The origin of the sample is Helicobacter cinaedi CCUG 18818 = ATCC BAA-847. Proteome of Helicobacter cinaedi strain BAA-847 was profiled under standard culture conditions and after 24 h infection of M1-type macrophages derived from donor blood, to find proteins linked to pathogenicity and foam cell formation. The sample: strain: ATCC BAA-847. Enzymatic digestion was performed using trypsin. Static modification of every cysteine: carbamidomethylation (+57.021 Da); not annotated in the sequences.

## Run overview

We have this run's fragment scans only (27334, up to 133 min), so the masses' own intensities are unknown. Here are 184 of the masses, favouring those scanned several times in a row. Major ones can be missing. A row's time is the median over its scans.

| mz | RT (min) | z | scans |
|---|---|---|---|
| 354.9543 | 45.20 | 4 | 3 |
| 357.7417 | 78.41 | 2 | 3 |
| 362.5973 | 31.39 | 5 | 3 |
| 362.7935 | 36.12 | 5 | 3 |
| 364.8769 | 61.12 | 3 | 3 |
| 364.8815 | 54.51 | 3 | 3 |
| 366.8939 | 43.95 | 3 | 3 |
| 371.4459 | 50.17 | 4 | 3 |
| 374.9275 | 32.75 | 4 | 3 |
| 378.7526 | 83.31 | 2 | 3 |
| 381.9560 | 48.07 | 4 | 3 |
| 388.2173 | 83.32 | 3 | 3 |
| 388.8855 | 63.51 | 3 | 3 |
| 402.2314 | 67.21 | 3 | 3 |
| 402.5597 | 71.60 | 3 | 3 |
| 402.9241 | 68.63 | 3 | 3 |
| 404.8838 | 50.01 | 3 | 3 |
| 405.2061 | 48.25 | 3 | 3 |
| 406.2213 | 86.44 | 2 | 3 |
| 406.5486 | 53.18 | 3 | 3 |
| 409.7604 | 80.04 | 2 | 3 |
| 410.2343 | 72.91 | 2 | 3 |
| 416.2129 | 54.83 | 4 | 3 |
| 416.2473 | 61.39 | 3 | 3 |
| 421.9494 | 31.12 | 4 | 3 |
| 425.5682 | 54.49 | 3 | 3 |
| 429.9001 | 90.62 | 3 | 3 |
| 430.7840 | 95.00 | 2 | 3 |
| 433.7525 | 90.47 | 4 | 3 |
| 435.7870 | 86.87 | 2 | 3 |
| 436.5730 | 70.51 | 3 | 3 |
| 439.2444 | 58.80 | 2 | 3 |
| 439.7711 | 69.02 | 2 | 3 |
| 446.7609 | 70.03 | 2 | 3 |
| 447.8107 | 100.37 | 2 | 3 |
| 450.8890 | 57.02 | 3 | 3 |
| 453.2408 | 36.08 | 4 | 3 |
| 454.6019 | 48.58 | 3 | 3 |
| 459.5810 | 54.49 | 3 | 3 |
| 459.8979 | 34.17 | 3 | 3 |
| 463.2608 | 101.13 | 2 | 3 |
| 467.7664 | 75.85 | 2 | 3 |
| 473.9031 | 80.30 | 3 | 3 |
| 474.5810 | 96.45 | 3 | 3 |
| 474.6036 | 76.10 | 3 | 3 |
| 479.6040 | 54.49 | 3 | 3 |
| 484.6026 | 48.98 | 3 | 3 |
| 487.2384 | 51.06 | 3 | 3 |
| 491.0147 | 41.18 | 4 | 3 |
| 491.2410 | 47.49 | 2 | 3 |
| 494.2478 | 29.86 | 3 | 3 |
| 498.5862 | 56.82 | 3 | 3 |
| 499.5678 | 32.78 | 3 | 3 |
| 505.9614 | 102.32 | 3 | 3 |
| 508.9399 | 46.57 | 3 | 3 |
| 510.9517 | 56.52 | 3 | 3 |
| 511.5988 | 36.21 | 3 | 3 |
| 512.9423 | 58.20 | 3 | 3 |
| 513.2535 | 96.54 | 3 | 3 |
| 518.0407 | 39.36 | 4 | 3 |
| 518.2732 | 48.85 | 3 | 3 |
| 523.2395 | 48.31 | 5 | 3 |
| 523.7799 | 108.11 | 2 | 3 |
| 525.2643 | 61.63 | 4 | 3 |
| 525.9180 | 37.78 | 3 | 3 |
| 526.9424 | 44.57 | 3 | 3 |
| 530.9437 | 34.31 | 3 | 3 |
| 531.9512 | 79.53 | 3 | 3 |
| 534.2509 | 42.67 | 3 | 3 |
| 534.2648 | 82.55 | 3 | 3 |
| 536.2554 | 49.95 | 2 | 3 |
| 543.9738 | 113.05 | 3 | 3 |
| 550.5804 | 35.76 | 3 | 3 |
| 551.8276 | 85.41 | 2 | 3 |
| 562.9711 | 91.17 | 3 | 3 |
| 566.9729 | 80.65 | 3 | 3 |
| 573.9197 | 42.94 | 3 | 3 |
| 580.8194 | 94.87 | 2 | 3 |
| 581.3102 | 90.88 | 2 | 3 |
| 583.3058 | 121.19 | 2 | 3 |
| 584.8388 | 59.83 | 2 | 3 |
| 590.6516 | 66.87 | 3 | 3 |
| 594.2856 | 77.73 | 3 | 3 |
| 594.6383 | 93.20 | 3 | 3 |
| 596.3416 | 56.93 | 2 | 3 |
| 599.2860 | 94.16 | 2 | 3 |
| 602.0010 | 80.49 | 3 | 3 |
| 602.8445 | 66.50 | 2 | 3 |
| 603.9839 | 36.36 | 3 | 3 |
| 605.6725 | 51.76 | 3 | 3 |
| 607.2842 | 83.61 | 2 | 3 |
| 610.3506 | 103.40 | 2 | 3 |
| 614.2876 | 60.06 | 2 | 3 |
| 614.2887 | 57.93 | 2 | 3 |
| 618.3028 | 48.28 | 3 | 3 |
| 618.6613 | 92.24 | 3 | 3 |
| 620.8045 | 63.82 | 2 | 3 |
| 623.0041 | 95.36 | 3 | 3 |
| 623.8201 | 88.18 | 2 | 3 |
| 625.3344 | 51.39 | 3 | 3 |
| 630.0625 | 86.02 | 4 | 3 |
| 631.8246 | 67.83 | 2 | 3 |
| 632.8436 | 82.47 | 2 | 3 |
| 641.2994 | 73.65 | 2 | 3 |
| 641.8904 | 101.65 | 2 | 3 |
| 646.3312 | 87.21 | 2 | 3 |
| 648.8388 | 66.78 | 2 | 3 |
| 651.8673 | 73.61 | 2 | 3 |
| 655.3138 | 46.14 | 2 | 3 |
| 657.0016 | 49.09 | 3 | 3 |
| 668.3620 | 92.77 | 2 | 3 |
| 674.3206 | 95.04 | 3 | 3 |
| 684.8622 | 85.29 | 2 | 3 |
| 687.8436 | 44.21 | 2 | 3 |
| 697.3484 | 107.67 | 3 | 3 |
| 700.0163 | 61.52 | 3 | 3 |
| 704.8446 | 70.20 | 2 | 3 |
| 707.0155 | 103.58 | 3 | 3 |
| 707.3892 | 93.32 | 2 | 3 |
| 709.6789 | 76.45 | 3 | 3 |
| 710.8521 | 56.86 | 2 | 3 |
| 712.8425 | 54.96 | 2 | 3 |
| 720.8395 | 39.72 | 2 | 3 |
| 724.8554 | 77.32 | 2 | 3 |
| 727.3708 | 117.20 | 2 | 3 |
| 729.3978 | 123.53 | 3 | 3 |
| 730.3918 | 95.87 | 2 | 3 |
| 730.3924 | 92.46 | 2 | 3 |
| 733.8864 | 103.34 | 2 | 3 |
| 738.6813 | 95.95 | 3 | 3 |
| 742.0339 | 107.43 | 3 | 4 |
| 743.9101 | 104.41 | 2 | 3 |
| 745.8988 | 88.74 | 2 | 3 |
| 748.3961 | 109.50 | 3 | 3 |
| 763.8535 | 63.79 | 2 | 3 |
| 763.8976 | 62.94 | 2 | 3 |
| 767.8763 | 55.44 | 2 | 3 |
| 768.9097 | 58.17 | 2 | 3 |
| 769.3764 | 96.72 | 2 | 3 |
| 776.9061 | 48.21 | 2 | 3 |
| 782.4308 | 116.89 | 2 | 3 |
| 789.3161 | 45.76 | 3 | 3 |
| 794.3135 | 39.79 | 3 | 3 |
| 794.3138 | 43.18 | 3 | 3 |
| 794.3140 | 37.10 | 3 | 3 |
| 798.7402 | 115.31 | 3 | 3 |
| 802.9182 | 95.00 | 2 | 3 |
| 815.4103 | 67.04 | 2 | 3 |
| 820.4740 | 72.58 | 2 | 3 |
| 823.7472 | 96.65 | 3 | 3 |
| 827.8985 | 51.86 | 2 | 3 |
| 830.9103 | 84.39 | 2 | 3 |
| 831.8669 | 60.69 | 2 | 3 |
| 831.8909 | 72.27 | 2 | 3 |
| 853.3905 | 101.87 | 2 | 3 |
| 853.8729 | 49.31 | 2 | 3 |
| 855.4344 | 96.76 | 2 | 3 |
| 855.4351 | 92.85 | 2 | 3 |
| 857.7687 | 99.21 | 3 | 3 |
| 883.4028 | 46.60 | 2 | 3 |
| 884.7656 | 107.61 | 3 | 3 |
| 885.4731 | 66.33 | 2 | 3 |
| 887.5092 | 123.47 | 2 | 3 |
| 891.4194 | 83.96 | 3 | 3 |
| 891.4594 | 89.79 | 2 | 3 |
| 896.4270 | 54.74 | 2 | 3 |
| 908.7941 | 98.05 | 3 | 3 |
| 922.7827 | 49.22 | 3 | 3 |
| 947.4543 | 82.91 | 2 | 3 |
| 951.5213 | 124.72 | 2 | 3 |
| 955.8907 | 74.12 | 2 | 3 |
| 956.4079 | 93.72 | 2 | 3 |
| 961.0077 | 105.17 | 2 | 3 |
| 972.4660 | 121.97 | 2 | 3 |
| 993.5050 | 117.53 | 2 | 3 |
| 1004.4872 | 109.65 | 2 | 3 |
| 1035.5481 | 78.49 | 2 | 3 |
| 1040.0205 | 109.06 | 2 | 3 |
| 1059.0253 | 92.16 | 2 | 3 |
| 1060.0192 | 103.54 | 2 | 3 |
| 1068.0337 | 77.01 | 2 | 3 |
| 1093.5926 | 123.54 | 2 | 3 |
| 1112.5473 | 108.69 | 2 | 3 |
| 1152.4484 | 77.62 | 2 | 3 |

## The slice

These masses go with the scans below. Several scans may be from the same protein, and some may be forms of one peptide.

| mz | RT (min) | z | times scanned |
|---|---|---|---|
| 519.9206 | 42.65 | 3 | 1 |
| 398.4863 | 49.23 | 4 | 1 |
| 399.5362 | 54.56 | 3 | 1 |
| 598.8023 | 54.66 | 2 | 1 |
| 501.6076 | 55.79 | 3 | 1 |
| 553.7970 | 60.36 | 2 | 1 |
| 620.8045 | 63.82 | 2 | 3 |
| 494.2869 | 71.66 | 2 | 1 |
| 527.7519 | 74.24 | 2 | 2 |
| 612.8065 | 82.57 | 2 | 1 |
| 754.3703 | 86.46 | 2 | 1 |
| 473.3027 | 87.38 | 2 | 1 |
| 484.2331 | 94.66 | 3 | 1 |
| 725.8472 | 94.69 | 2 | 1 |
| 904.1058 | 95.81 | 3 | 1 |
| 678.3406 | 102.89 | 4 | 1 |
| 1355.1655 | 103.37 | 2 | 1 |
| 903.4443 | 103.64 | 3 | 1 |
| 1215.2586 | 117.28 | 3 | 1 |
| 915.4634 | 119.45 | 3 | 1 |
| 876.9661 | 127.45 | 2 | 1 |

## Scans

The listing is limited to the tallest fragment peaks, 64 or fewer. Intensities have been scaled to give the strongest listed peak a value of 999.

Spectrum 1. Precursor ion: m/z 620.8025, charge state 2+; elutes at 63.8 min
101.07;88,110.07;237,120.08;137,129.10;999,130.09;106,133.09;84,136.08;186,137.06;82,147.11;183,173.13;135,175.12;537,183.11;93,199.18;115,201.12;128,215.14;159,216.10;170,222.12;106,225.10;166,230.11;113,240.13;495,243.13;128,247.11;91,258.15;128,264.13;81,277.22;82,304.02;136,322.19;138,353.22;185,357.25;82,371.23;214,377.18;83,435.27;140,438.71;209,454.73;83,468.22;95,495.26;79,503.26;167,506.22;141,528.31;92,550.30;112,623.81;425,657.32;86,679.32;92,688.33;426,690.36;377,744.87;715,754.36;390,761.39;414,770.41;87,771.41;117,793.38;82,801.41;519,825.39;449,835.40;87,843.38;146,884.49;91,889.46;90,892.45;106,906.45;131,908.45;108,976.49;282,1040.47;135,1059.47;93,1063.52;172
Assignment: LSSQAGM(ox)DIFR - 0.99
Source protein: Pyruvate carboxylase subunit B (pycB, A0AAI8MM39)
Fragment matches:
ion	m/z
imm(Q)	101.07
imm(F)	120.08
a2	173.13
y1	175.12
b2-H2O	183.11
b2	201.12
y2	322.19
y3	435.27
y8-H2O 2+	468.22
y4	550.30
y5-H2O	679.32
y6-CH4SO	690.36
y6	754.36
y7-CH4SO	761.39
y7	825.39
y8-CH4SO	889.46
y9-CH4SO	976.49
y9	1040.47
y10-CH4SO	1063.52

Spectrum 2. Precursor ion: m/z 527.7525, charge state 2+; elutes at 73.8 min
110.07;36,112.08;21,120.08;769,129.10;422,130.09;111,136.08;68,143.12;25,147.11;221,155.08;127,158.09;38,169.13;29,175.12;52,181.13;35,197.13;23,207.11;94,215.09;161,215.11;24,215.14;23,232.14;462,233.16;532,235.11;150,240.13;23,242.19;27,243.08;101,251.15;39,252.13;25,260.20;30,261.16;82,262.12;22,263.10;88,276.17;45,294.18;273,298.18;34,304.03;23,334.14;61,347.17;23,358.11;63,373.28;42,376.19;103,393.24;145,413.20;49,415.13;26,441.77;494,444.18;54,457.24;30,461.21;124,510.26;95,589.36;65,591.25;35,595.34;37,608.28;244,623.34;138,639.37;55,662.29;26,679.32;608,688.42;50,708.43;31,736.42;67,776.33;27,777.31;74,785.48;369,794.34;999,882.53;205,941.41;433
Assignment: IFDAFNDGR - 0.99
Source protein: Pyruvate carboxylase subunit B (pycB, A0AAI8MM39)
Fragment matches:
ion	m/z
imm(F)	120.08
y1-NH3	158.09
y1	175.12
y2-NH3	215.11
y2	232.14
a2	233.16
internal FD-CO	235.11
b2	261.16
internal FN	262.12
internal FD	263.10
internal FDA	334.14
y3	347.17
b3	376.19
y4-NH3	444.18
y4	461.21
y5-NH3	591.25
y5	608.28
y6-NH3	662.29
y6	679.32
y7-H2O	776.33
y7-NH3	777.31
y7	794.34
y8	941.41

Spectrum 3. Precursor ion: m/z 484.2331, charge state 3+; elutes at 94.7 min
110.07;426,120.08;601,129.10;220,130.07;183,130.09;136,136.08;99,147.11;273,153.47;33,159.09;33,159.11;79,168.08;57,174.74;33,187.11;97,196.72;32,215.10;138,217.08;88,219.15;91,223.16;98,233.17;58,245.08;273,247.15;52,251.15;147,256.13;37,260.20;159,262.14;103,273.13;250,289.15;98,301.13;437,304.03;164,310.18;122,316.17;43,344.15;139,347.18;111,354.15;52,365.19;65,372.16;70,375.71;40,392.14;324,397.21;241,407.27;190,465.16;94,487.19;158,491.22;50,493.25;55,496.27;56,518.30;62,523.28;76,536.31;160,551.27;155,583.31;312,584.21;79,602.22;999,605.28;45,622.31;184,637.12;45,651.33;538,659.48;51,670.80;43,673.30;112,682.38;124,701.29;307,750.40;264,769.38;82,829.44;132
Assignment: HYADDVVDEFIK - 0.99
Source protein: Pyruvate carboxylase subunit B (pycB, A0AAI8MM39)
Fragment matches:
ion	m/z
imm(H)	110.07
imm(F)	120.08
y1-H2O	129.10
y1-NH3	130.09
imm(Y)	136.08
y1	147.11
internal DV-CO	187.11
internal DV	215.10
internal DE-CO	217.08
internal DE	245.08
y2	260.20
a2	273.13
b2	301.13
internal VDE	344.15
b3-H2O	354.15
b3	372.16
y6 2+	375.71
internal DEF	392.14
y3	407.27
internal YADD	465.16
b4	487.19
internal VDEF	491.22
y4-H2O	518.30
y4	536.31
b5-H2O	584.21
b5	602.22
y5	651.33
a6	673.30
b6	701.29
y6	750.40
Apparently also in the isolation window: HINWAFVSVSYK (3+, m/z 484.25): b2 251.15, y2 310.18, b3 365.19, y3 397.21, y4 496.27, b4 551.27, y5 583.31, b5 622.31, y6 682.38, b6 769.38, y7 829.44

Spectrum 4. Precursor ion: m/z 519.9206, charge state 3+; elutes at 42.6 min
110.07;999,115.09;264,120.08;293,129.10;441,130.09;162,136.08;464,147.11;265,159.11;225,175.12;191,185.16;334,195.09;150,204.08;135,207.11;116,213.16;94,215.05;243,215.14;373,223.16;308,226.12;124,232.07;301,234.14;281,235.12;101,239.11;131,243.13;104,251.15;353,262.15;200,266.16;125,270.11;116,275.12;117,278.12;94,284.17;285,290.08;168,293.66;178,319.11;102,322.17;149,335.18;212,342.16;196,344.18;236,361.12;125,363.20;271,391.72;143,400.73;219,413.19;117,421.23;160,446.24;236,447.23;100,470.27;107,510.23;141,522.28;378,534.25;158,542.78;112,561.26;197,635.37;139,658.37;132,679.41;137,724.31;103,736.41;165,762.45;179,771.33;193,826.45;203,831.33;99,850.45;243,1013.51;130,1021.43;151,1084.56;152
Assignment: ACEIAYNTITHHK - 0.99
Source protein: Capsular polysaccharide biosynthsis protein (HCBAA847_0320, A0AAI8ML95)
Fragment matches:
ion	m/z
imm(H)	110.07
y1-H2O	129.10
y1-NH3	130.09
imm(Y)	136.08
y1	147.11
a2	204.08
b2	232.07
y2-H2O	266.16
y2	284.17
b3	361.12
y3	421.23
y4	522.28
y9 2+	542.78
y5	635.37
y6	736.41
y7	850.45
y8	1013.51
y9	1084.56

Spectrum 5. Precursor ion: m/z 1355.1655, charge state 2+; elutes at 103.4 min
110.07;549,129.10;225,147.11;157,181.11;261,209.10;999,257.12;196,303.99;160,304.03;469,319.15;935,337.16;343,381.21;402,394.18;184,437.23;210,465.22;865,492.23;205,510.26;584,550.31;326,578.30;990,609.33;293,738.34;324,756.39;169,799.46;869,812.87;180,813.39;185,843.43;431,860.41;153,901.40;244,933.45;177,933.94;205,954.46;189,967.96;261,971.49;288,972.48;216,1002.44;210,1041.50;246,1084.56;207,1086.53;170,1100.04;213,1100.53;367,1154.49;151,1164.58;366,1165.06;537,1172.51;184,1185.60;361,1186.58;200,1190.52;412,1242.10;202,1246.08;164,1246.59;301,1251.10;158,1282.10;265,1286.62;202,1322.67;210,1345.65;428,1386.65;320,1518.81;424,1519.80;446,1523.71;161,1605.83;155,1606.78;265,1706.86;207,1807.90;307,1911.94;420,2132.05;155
Assignment: HAQGAICYTTSPVHTIQSFVEYAK at M+1 - 0.99
Source protein: Pyruvate carboxylase subunit B (pycB, A0AAI8MM39)
Fragment matches:
ion	m/z
imm(H)	110.07
y1-H2O	129.10
y1	147.11
a2	181.11
b2	209.10
internal AQG	257.12
b3-H2O	319.15
b3	337.16
y3	381.21
b4	394.18
a5	437.23
b5	465.22
y4	510.26
a6	550.31
b6	578.30
y5	609.33
b7	738.34
y6	756.39
b15 2+	812.87
y7	843.43
b16-H2O 2+	860.41
b8	901.40
b17 2+	933.45
y8-NH3	954.46
b18-H2O 2+	967.96
y8	971.49
b9	1002.44
b19-H2O 2+	1041.50
y9	1084.56
b20 2+	1100.04
b20 2+ isotope	1100.53
b21 2+	1164.58
b11-H2O	1172.51
y10	1185.60
y21 2+	1186.58
b11	1190.52
y22-NH3 2+	1242.10
b22 2+	1246.08
y11	1322.67
precursor-H2O 2+	1345.65
b13	1386.65
y13	1518.81
b14	1523.71
y14	1605.83
y15	1706.86
y16	1807.90

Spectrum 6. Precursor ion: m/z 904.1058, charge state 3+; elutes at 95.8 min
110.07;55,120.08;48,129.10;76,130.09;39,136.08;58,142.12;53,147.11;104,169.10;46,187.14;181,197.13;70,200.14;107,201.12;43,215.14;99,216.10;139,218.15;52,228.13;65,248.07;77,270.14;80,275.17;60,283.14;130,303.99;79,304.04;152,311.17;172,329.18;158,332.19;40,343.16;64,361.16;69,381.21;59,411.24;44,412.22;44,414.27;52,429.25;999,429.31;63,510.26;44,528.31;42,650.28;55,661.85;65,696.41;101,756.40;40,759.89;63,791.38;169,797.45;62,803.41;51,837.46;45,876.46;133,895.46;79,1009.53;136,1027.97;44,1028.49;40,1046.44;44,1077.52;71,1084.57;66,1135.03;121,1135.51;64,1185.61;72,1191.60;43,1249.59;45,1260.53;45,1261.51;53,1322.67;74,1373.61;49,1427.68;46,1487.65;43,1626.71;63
Assignment: HAQ(deam)GAICYTTSPVHTIQSFVEYAK at M+1 - 0.80 or HAQGAICYTTSPVHTIQSFVEYAK at M+2 - 0.10
Deamidation and a 13C precursor both add about 1 Da.
Source protein: Pyruvate carboxylase subunit B (pycB, A0AAI8MM39)
Fragment matches under the best match:
ion	m/z
imm(H)	110.07
imm(F)	120.08
y1-H2O	129.10
y1-NH3	130.09
imm(Y)	136.08
y1	147.11
y2-H2O	200.14
y2-NH3	201.12
y2	218.15
b7-H2O 2+	361.16
y3	381.21
y4	510.26
y11 2+	661.85
y6	756.40
y13 2+	759.89
y21 3+	791.38
y14 2+	803.41
y16-H2O 2+	895.46
y9	1084.57
y10	1185.61
y11	1322.67

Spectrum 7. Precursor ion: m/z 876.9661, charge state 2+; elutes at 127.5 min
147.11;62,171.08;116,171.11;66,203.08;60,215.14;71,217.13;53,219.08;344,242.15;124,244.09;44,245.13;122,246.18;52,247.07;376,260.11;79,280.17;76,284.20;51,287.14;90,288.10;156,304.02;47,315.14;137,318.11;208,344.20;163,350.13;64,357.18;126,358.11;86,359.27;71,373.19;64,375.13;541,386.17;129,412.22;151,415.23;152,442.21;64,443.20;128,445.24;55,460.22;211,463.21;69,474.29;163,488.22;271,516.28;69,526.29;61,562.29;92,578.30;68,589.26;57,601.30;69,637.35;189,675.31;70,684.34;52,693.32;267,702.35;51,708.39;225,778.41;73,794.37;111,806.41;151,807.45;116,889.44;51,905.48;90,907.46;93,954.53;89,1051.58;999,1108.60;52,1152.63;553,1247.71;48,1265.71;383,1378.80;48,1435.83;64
Assignment: DMAGLLTPFVAYDLVK - 0.99
Source protein: Pyruvate carboxylase subunit B (pycB, A0AAI8MM39)
Fragment matches:
ion	m/z
y1	147.11
internal GL	171.11
internal MA	203.08
internal LT	215.14
internal PF-CO	217.13
a2	219.08
internal AGL	242.15
internal PF	245.13
y2	246.18
b2	247.07
internal MAG	260.11
internal GLL	284.20
b3	318.11
internal PFV	344.20
internal AYD	350.13
y3	359.27
internal MAGL	373.19
b4	375.13
internal PFVA	415.23
internal TPFV	445.24
a5	460.22
y4	474.29
b5	488.22
y9 2+	526.29
internal PFVAY	578.30
b6	601.30
y5	637.35
b7-H2O	684.34
internal PFVAYD	693.32
b7	702.35
y6	708.39
y7	807.45
y8	954.53
y9	1051.58
y10	1152.63
y11-H2O	1247.71
y11	1265.71
y12	1378.80
y13	1435.83

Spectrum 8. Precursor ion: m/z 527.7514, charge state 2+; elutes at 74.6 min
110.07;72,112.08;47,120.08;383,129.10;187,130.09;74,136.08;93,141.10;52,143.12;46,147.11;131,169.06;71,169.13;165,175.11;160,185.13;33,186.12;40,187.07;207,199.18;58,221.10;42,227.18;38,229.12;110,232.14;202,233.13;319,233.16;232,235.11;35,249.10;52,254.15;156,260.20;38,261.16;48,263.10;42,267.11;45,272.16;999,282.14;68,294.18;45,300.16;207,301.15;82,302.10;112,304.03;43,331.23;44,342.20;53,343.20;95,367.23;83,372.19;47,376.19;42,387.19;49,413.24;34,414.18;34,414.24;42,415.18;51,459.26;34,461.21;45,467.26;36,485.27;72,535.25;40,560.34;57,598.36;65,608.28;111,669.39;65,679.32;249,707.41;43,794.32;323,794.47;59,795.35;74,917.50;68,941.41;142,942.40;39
The same precursor as scan 2. The peaks in common include that scan's b2, b3, y2, y4, y5, y6 and y8.
Assignment: IFDAFNDGR - 0.99
Source protein: Pyruvate carboxylase subunit B (pycB, A0AAI8MM39)
Fragment matches:
ion	m/z
imm(F)	120.08
y2	232.14
a2	233.16
b2	261.16
b3	376.19
y4	461.21
y5	608.28
y6	679.32
y8	941.41

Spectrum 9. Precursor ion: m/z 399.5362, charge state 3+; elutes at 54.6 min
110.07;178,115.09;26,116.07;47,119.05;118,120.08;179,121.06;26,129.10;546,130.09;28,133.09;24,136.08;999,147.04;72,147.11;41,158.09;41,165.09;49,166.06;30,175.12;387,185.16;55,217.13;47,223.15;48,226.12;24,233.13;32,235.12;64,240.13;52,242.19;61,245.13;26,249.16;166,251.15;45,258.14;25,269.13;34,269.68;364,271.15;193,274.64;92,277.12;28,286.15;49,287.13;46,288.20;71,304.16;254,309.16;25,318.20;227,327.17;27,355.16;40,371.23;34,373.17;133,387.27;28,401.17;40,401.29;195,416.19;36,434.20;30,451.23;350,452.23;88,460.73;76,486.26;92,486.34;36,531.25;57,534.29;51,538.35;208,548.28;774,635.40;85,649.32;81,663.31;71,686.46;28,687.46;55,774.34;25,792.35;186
Assignment: YLKEDPFER - 0.99
Source protein: Pyruvate carboxylase subunit B (pycB, A0AAI8MM39)
Fragment matches:
ion	m/z
imm(F)	120.08
imm(Y)	136.08
y1-NH3	158.09
y1	175.12
internal PF-CO	217.13
y3 2+	226.12
internal KE-H2O	240.13
internal LK	242.19
internal PF	245.13
a2	249.16
internal KE	258.14
y4 2+	274.64
internal FE	277.12
y2-H2O	286.15
y2-NH3	287.13
y2	304.16
internal KED-H2O	355.16
internal LKE	371.23
internal KED	373.17
y3-NH3	434.20
y3	451.23
y7 2+	460.73
internal LKED	486.26
y4-NH3	531.25
b4	534.29
y4	548.28
b5	649.32
y5	663.31
y6-H2O	774.34
y6	792.35

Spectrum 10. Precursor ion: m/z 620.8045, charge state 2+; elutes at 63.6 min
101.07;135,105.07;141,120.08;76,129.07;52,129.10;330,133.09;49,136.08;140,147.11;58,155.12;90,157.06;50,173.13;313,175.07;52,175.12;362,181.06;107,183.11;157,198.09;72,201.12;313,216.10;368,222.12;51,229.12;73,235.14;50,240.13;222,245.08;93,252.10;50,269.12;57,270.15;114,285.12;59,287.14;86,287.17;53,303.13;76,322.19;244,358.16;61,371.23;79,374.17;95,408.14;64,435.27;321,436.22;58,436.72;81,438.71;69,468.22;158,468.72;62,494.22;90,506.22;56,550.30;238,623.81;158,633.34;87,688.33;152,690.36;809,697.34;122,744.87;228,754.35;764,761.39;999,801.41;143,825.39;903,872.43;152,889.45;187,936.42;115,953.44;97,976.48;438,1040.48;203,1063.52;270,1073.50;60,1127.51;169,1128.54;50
The same precursor as scan 1 and at about the same time. Shared peaks include that scan's b2, y1, y2, y3, y4, y6, y7 and y9.
Assignment: LSSQAGM(ox)DIFR - 0.99
Source protein: Pyruvate carboxylase subunit B (pycB, A0AAI8MM39)
Fragment matches:
ion	m/z
imm(Q)	101.07
imm(F)	120.08
internal AG	129.07
internal SS-H2O	157.06
a2	173.13
internal SS	175.07
y1	175.12
b2-H2O	183.11
internal SQ-H2O	198.09
b2	201.12
internal SQ	216.10
internal DI	229.12
internal SQA-H2O	269.12
b3-H2O	270.15
internal SSQ-H2O	285.12
internal SQA	287.14
internal SSQ	303.13
y2	322.19
internal SSQA	374.17
y3	435.27
y8-H2O 2+	468.22
y8-NH3 2+	468.72
y4	550.30
y5-CH4SO	633.34
y6-CH4SO	690.36
y5	697.34
y6	754.35
y7-CH4SO	761.39
y7	825.39
y8-CH4SO	889.45
y8-NH3	936.42
y8	953.44
y9-CH4SO	976.48
y9	1040.48
y10-CH4SO	1063.52
y10	1127.51

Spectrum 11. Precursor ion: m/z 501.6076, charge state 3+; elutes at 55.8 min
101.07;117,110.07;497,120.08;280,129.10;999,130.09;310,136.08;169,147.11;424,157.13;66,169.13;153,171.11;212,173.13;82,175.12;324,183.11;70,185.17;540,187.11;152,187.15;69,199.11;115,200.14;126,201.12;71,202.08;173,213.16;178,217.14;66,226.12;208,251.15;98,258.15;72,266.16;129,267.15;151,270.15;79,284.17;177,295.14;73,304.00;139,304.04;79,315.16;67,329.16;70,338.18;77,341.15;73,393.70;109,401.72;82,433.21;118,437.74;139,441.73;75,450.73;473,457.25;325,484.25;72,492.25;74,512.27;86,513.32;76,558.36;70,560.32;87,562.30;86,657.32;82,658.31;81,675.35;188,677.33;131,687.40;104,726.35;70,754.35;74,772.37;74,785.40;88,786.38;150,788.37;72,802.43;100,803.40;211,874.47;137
Assignment: none found

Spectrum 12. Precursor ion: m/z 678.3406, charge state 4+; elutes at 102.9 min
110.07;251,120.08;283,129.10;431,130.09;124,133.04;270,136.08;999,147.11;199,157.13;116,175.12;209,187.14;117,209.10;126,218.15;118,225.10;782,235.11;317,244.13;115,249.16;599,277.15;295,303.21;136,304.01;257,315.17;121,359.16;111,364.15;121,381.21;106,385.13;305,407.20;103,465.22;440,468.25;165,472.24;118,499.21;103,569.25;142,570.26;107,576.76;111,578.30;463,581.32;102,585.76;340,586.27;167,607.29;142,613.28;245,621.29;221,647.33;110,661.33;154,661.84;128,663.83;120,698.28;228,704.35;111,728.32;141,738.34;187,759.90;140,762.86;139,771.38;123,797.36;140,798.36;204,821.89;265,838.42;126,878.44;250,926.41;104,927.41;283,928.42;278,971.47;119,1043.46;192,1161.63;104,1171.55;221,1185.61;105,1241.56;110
Assignment: HAQGAICYTTSPVHTIQSFVEYAK at M+2 - 0.90
Source protein: Pyruvate carboxylase subunit B (pycB, A0AAI8MM39)
Fragment matches:
ion	m/z
imm(H)	110.07
imm(F)	120.08
y1-H2O	129.10
y1-NH3	130.09
imm(C(cam))	133.04
imm(Y)	136.08
y1	147.11
b2	209.10
y2	218.15
internal EYA	364.15
y3	381.21
b5	465.22
b6	578.30
y11 2+	661.84
b7	738.34
y13 2+	759.90
y8	971.47
y10	1185.61

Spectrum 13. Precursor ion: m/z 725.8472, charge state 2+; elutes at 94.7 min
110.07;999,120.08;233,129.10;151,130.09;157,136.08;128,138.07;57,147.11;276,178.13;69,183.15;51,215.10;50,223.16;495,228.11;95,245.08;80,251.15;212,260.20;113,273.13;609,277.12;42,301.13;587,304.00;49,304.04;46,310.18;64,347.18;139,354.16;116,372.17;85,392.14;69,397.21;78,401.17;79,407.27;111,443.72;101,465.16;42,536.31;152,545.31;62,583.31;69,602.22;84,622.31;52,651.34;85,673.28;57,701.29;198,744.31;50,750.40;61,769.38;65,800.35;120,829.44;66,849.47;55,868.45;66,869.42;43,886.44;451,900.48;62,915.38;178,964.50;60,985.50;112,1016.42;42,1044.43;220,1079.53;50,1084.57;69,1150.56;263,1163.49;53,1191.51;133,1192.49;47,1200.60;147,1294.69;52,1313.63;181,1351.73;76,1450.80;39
The same neutral mass as scan 3, in a different charge state and at about the same time. Recurring here: that scan's b5, b6, y1, y2, y3, y4, y5 and y6.
Assignment: HYADDVVDEFIK - 0.99
Source protein: Pyruvate carboxylase subunit B (pycB, A0AAI8MM39)
Fragment matches:
ion	m/z
imm(H)	110.07
imm(F)	120.08
y1-H2O	129.10
y1-NH3	130.09
imm(Y)	136.08
y1	147.11
internal DV	215.10
internal DE	245.08
y2	260.20
a2	273.13
internal EF	277.12
b2	301.13
b3-H2O	354.16
b3	372.17
internal DEF	392.14
internal ADDV	401.17
y3	407.27
internal YADD	465.16
y4	536.31
b5	602.22
y5	651.34
b6	701.29
y6	750.40
b7	800.35
y7	849.47
b8	915.38
y8	964.50
b9	1044.43
y9	1079.53
y10	1150.56
b10	1191.51
y11	1313.63
Apparently also in the isolation window: HINWAFVSVSYK (2+, m/z 725.88): b2 251.15, y2 310.18, y3 397.21, y5 583.31, b5 622.31, b6 769.38, b7 868.45, y8 900.48, y10 1200.60

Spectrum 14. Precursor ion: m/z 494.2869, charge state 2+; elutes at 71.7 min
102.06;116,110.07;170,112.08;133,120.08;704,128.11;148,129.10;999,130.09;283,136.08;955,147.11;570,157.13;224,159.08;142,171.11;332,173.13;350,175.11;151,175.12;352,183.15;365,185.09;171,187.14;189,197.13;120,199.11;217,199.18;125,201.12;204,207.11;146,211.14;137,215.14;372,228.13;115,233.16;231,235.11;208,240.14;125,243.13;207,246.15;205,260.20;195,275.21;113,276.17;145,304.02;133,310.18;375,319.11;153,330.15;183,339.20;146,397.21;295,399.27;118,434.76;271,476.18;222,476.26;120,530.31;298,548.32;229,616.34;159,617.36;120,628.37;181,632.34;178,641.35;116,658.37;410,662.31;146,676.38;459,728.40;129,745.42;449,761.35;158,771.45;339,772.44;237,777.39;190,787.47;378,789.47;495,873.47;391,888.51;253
Assignment: TPLQM(ox)LLR - 0.90
Source protein: Pyruvate carboxylase subunit B (pycB, A0AAI8MM39)
Fragment matches:
ion	m/z
a2	171.11
y1	175.12
b2	199.11
y4-H2O	530.31
y4	548.32
y5	676.38
y6-NH3	772.44
y6	789.47

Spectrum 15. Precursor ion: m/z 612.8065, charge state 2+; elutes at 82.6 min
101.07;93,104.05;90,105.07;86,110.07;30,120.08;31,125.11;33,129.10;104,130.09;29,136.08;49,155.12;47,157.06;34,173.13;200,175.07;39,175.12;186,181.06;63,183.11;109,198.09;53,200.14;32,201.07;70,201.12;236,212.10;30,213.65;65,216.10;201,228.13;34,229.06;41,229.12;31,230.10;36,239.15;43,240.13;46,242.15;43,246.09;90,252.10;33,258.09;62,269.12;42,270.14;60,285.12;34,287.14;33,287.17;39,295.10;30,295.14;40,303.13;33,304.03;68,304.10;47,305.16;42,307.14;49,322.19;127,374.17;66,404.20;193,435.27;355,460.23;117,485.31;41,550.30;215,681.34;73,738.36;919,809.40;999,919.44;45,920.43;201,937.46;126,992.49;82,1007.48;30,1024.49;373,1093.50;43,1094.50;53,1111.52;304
Compared with scan 1, the neutral mass is about 15.99 Da lighter. Recurring here: scan 1's b2, y1, y2, y3 and y4. Moved by the same mass: scan 1's y6 to 738.36, y7 to 809.40, y9 to 1024.49.
Assignment: LSSQAGMDIFR - 0.99
Source protein: Pyruvate carboxylase subunit B (pycB, A0AAI8MM39)
Fragment matches:
ion	m/z
imm(Q)	101.07
imm(M)	104.05
imm(F)	120.08
internal SS-H2O	157.06
a2	173.13
internal SS	175.07
y1	175.12
b2-H2O	183.11
internal SQ-H2O	198.09
b2	201.12
internal SQ	216.10
internal DI	229.12
internal SQA-H2O	269.12
b3-H2O	270.14
internal SSQ-H2O	285.12
internal SQA	287.14
internal SSQ	303.13
internal GMD	304.10
y2-NH3	305.16
y2	322.19
internal SSQA	374.17
y3	435.27
y8-H2O 2+	460.23
y4	550.30
y5	681.34
y6	738.36
y7	809.40
y8-H2O	919.44
y8-NH3	920.43
y8	937.46
y9	1024.49
y10-H2O	1093.50
y10-NH3	1094.50
y10	1111.52

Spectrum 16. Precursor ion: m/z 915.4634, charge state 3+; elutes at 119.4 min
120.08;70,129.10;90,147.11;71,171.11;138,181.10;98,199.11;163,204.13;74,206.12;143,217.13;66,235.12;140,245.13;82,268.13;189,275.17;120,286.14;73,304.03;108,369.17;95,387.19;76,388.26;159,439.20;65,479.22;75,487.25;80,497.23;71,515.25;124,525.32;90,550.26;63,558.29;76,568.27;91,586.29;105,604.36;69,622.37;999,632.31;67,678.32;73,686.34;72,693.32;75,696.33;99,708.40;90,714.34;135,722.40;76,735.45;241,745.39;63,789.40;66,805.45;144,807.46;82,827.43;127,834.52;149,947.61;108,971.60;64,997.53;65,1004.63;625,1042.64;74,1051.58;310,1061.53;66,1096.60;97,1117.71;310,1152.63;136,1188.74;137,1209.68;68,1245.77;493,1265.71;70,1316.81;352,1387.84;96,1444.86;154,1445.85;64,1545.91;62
Compared with scan 7, this peptide measures about 991.45 Da heavier. Recurring here: scan 7's y1, y6, y7, y9, y10 and y11.
Assignment: MGCDSIAIKDM(ox)AGLLTPFVAYDLVK - 0.75 or M(ox)GCDSIAIKDMAGLLTPFVAYDLVK - 0.10
Too few site-determining ions to place the modification firmly.
Source protein: Pyruvate carboxylase subunit B (pycB, A0AAI8MM39)
Fragment matches under the best match:
ion	m/z
imm(F)	120.08
y1-H2O	129.10
y1	147.11
y6	708.40
y7	807.46
y9	1051.58
y10	1152.63
y11	1265.71

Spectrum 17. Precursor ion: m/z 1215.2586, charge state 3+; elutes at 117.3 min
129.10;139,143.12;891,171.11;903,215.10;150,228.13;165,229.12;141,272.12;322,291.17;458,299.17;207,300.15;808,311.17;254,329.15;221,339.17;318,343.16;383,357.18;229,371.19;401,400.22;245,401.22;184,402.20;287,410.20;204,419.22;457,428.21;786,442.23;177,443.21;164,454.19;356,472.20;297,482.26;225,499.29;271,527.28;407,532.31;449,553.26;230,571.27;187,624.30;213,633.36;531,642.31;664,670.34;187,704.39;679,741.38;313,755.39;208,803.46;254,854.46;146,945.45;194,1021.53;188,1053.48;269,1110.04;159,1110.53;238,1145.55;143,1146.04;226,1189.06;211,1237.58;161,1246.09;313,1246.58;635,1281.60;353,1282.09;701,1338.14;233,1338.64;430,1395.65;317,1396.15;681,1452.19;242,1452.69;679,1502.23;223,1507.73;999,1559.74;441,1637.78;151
Assignment: AVEAGVDVLDLANSALSEGTSHPCTQSMVATLQGSK - 0.99
Source protein: Pyruvate carboxylase subunit B (pycB, A0AAI8MM39)
Fragment matches:
ion	m/z
y1-H2O	129.10
a2	143.12
b2	171.11
internal VD	215.10
internal AGV	228.13
internal VE	229.12
internal GVD	272.12
y3	291.17
internal LAN	299.17
b3	300.15
internal AGVD	343.16
internal VEAG	357.18
b4	371.19
a5	400.22
y4-H2O	401.22
y4-NH3	402.20
b5-H2O	410.20
y4	419.22
b5	428.21
internal DVLD	443.21
a6	499.29
b6	527.28
y5	532.31
b7-H2O	624.30
y6	633.36
b7	642.31
y7	704.39
b8	741.38
y8	803.46
b9	854.46
y18 2+	945.45
y10	1021.53
y20 2+	1053.48
y22 2+	1145.55
y22 2+ isotope	1146.04
y23 2+	1189.06
y24-NH3 2+	1237.58
y24 2+	1246.09
y24 2+ isotope	1246.58
y25 2+	1281.60
y25 2+ isotope	1282.09
y26 2+	1338.14
y26 2+ isotope	1338.64
y27 2+	1395.65
y27 2+ isotope	1396.15
y28 2+	1452.19
y28 2+ isotope	1452.69
y14	1507.73

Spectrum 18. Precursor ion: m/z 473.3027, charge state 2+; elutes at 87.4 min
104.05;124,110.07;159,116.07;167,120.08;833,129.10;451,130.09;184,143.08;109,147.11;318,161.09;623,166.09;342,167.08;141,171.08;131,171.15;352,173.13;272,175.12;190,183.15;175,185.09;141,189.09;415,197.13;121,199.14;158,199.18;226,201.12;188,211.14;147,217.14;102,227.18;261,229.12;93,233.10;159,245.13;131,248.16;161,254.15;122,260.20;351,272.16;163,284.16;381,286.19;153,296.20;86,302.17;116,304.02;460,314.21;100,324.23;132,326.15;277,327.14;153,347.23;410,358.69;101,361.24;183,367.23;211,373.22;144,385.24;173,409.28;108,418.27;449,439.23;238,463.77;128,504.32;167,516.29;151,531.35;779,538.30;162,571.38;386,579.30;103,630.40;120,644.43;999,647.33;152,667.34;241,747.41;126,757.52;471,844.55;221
Assignment: TSILLASLK - 0.99
Source protein: Capsular polysaccharide biosynthsis protein (HCBAA847_0320, A0AAI8ML95)
Fragment matches:
ion	m/z
y1-H2O	129.10
y1-NH3	130.09
y1	147.11
a2	161.09
b2-H2O	171.08
b2	189.09
y4-NH3 2+	201.12
internal LAS-H2O	254.15
y2	260.20
internal LAS	272.16
b3-H2O	284.16
b3	302.17
y6-NH3 2+	314.21
y3	347.23
internal LLAS	385.24
y4	418.27
y5	531.35
y6	644.43
y7	757.52
y8	844.55

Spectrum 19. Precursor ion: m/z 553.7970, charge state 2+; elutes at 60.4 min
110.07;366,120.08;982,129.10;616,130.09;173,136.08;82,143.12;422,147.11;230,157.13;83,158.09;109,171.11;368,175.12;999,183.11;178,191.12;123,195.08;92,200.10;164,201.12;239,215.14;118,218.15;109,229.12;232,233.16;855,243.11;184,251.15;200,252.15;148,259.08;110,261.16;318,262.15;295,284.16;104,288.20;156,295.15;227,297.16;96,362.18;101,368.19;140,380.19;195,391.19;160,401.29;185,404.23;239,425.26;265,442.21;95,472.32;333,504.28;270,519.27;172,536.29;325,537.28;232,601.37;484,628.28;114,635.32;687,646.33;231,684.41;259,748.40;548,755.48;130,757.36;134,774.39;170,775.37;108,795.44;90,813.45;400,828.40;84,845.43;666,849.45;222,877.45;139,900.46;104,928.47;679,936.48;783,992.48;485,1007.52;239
Assignment: VASTLMIESR - 0.99
Source protein: Capsular polysaccharide biosynthsis protein (HCBAA847_0320, A0AAI8ML95)
Fragment matches:
ion	m/z
a2	143.12
y1-NH3	158.09
b2	171.11
y1	175.12
y2	262.15
y3	391.19
y4	504.28
y5	635.32
y6	748.40
y7	849.45
y8	936.48
y9	1007.52
Apparently also in the isolation window: IDEM(ox)EALIR (2+, m/z 553.28): b2 229.12, y2 288.20, y3 401.29, y4 472.32, y5 601.37, y7 877.45

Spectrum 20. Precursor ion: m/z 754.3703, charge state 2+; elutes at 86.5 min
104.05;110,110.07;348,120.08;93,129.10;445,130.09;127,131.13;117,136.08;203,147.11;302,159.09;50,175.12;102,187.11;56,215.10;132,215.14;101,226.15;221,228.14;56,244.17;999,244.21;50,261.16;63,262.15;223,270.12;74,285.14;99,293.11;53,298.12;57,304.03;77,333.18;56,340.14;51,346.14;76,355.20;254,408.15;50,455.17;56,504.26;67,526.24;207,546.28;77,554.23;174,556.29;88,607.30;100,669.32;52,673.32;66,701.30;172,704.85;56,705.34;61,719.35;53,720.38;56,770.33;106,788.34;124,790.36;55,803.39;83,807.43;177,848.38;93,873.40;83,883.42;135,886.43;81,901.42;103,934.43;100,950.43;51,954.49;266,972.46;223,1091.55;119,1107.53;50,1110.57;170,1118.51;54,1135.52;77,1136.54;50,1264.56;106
Assignment: VDMAHFSIAYEPK - 0.99
Source protein: Capsular polysaccharide biosynthsis protein (HCBAA847_0320, A0AAI8ML95)
Fragment matches:
ion	m/z
imm(M)	104.05
imm(H)	110.07
imm(F)	120.08
y1-H2O	129.10
y1-NH3	130.09
imm(Y)	136.08
y1	147.11
a2	187.11
b2	215.10
y2-H2O	226.15
y2	244.17
internal YE	293.11
internal MAH	340.14
b3	346.14
y3-H2O	355.20
internal DMAH	455.17
a5	526.24
y9 2+	546.28
b5	554.23
y5	607.30
b6	701.30
y6	720.38
b7-H2O	770.33
b7	788.34
y7	807.43
b8-H2O	883.42
b8	901.42
y8	954.49
b9	972.46
y9	1091.55
b10	1135.52
b11	1264.56

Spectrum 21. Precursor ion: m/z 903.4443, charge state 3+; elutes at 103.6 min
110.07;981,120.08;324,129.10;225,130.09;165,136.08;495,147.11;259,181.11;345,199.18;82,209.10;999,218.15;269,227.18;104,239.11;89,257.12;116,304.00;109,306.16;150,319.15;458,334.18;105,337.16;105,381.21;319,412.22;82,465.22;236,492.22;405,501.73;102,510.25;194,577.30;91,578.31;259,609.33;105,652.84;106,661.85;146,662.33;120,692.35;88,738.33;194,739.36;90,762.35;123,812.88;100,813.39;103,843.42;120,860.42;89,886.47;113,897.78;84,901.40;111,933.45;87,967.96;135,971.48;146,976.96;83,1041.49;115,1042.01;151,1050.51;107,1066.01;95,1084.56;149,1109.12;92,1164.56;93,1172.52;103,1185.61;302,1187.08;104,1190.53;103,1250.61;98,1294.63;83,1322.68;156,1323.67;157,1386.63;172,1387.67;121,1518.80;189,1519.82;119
Assignment: HAQGAICYTTSPVHTIQSFVEYAK - 0.99
Source protein: Pyruvate carboxylase subunit B (pycB, A0AAI8MM39)
Fragment matches:
ion	m/z
imm(H)	110.07
imm(F)	120.08
y1-H2O	129.10
y1-NH3	130.09
imm(Y)	136.08
y1	147.11
a2	181.11
b2	209.10
y2	218.15
internal HT	239.11
internal AQG	257.12
b3-H2O	319.15
internal SFV	334.18
b3	337.16
y3	381.21
b5	465.22
b9 2+	501.73
y4	510.25
b6	578.31
y5	609.33
y11-H2O 2+	652.84
y11 2+	661.85
b7	738.33
y6-NH3	739.36
b14 2+	762.35
b15 2+	812.88
y7	843.42
b16-H2O 2+	860.42
precursor-NH3 3+	897.78
b8	901.40
b17 2+	933.45
b18-H2O 2+	967.96
y8	971.48
b18 2+	976.96
b19-H2O 2+	1041.49
b19 2+	1050.51
y18 2+	1066.01
y9	1084.56
b21 2+	1164.56
b11-H2O	1172.52
y10	1185.61
b11	1190.53
y22 2+	1250.61
y11	1322.68
b13	1386.63
y13	1518.80

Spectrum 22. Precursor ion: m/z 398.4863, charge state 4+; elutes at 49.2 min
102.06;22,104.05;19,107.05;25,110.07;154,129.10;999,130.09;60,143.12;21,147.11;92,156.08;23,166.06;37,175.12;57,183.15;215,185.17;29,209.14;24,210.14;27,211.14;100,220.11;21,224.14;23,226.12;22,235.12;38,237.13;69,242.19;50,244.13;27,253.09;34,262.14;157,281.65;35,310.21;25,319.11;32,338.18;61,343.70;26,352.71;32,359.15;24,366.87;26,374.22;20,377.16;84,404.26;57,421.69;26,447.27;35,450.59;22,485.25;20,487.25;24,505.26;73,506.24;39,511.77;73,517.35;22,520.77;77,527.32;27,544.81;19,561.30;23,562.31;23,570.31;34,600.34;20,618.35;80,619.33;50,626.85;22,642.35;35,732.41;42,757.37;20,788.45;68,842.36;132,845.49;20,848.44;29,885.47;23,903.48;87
Assignment: IKPIVHN(deam)GILKDDK - 0.99
Source protein: Capsular polysaccharide biosynthsis protein (HCBAA847_0320, A0AAI8ML95)
Fragment matches:
ion	m/z
imm(H)	110.07
y1-H2O	129.10
y1-NH3	130.09
y1	147.11
b2	242.19
y2-H2O	244.13
y2	262.14
internal PIV	310.21
y3-H2O	359.15
internal PIVH	447.27
y12 3+	450.59
y4-H2O	487.25
y4	505.26
y9-H2O 2+	511.77
y9 2+	520.77
y10-H2O 2+	561.30
y10 2+	570.31
y5-H2O	600.34
y5	618.35
y11 2+	626.85
y7	788.45
y8-H2O	885.47
y8	903.48

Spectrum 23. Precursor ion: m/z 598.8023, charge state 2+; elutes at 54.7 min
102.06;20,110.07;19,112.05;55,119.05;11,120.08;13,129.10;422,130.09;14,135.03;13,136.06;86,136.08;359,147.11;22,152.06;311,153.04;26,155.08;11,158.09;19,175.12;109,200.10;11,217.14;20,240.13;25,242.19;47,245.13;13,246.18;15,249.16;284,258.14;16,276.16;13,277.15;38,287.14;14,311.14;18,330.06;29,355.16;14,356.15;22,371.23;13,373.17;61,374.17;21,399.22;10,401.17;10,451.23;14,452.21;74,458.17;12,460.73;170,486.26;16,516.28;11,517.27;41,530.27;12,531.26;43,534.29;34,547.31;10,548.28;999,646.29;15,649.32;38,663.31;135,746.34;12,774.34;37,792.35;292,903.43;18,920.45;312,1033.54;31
The same neutral mass as scan 9, in a different charge state and at about the same time. Recurring here: scan 9's b4, b5, y1, y3, y4, y5, y6 and y7 2+.
Assignment: YLKEDPFER - 0.99
Source protein: Pyruvate carboxylase subunit B (pycB, A0AAI8MM39)
Fragment matches:
ion	m/z
imm(E)	102.06
imm(F)	120.08
imm(Y)	136.08
y1-NH3	158.09
y1	175.12
internal PF-CO	217.14
internal KE-H2O	240.13
internal LK	242.19
internal PF	245.13
a2	249.16
internal KE	258.14
b2	277.15
y2-NH3	287.14
internal KED-H2O	355.16
internal LKE	371.23
internal KED	373.17
internal PFE	374.17
y3	451.23
y7-NH3 2+	452.21
y7 2+	460.73
b4-H2O	516.28
y8 2+	517.27
y4-H2O	530.27
y4-NH3	531.26
b4	534.29
y4	548.28
b5	649.32
y5	663.31
y6-H2O	774.34
y6	792.35
y7-NH3	903.43
y7	920.45
y8	1033.54

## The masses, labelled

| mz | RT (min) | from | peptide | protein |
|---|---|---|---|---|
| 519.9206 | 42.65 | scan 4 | ACEIAYNTITHHK | Capsular polysaccharide biosynthsis protein (A0AAI8ML95) |
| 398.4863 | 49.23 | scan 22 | IKPIVHN(deam)GILKDDK | Capsular polysaccharide biosynthsis protein (A0AAI8ML95) |
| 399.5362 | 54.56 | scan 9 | YLKEDPFER | pycB |
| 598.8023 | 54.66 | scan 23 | YLKEDPFER | pycB |
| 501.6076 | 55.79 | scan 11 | unknown | - |
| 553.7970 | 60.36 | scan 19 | VASTLMIESR | Capsular polysaccharide biosynthsis protein (A0AAI8ML95) |
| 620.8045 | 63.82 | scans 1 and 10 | LSSQAGM(ox)DIFR | pycB |
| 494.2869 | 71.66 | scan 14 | TPLQM(ox)LLR | pycB |
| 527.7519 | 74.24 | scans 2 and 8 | IFDAFNDGR | pycB |
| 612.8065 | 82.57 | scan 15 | LSSQAGMDIFR | pycB |
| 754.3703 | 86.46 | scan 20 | VDMAHFSIAYEPK | Capsular polysaccharide biosynthsis protein (A0AAI8ML95) |
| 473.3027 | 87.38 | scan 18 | TSILLASLK | Capsular polysaccharide biosynthsis protein (A0AAI8ML95) |
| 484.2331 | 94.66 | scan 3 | HYADDVVDEFIK | pycB |
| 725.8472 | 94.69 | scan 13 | HYADDVVDEFIK | pycB |
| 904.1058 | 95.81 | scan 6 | HAQ(deam)GAICYTTSPVHTIQSFVEYAK at M+1 (uncertain) | pycB |
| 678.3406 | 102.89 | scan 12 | HAQGAICYTTSPVHTIQSFVEYAK at M+2 | pycB |
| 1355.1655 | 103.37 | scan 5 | HAQGAICYTTSPVHTIQSFVEYAK at M+1 | pycB |
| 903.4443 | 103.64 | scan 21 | HAQGAICYTTSPVHTIQSFVEYAK | pycB |
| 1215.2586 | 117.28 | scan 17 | AVEAGVDVLDLANSALSEGTSHPCTQSMVATLQGSK | pycB |
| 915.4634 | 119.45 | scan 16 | MGCDSIAIKDM(ox)AGLLTPFVAYDLVK (site uncertain) | pycB |
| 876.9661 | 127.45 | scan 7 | DMAGLLTPFVAYDLVK | pycB |

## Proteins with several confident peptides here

- Scans 1, 2, 3, 5, 6, 7, 8, 9, 10, 12, 13, 14, 15, 16, 17, 21 and 23: 9 peptides of Pyruvate carboxylase subunit B (pycB, A0AAI8MM39). These scans cover residues 55-63, 74-81, 90-121, 136-159, 164-188 and 216-251 of its 599 residues.
- Scans 4, 18, 19, 20 and 22: 5 peptides of Capsular polysaccharide biosynthsis protein (HCBAA847_0320, A0AAI8ML95). These scans cover residues 115-140, 145-158, 179-187 and 276-285 of its 345 residues.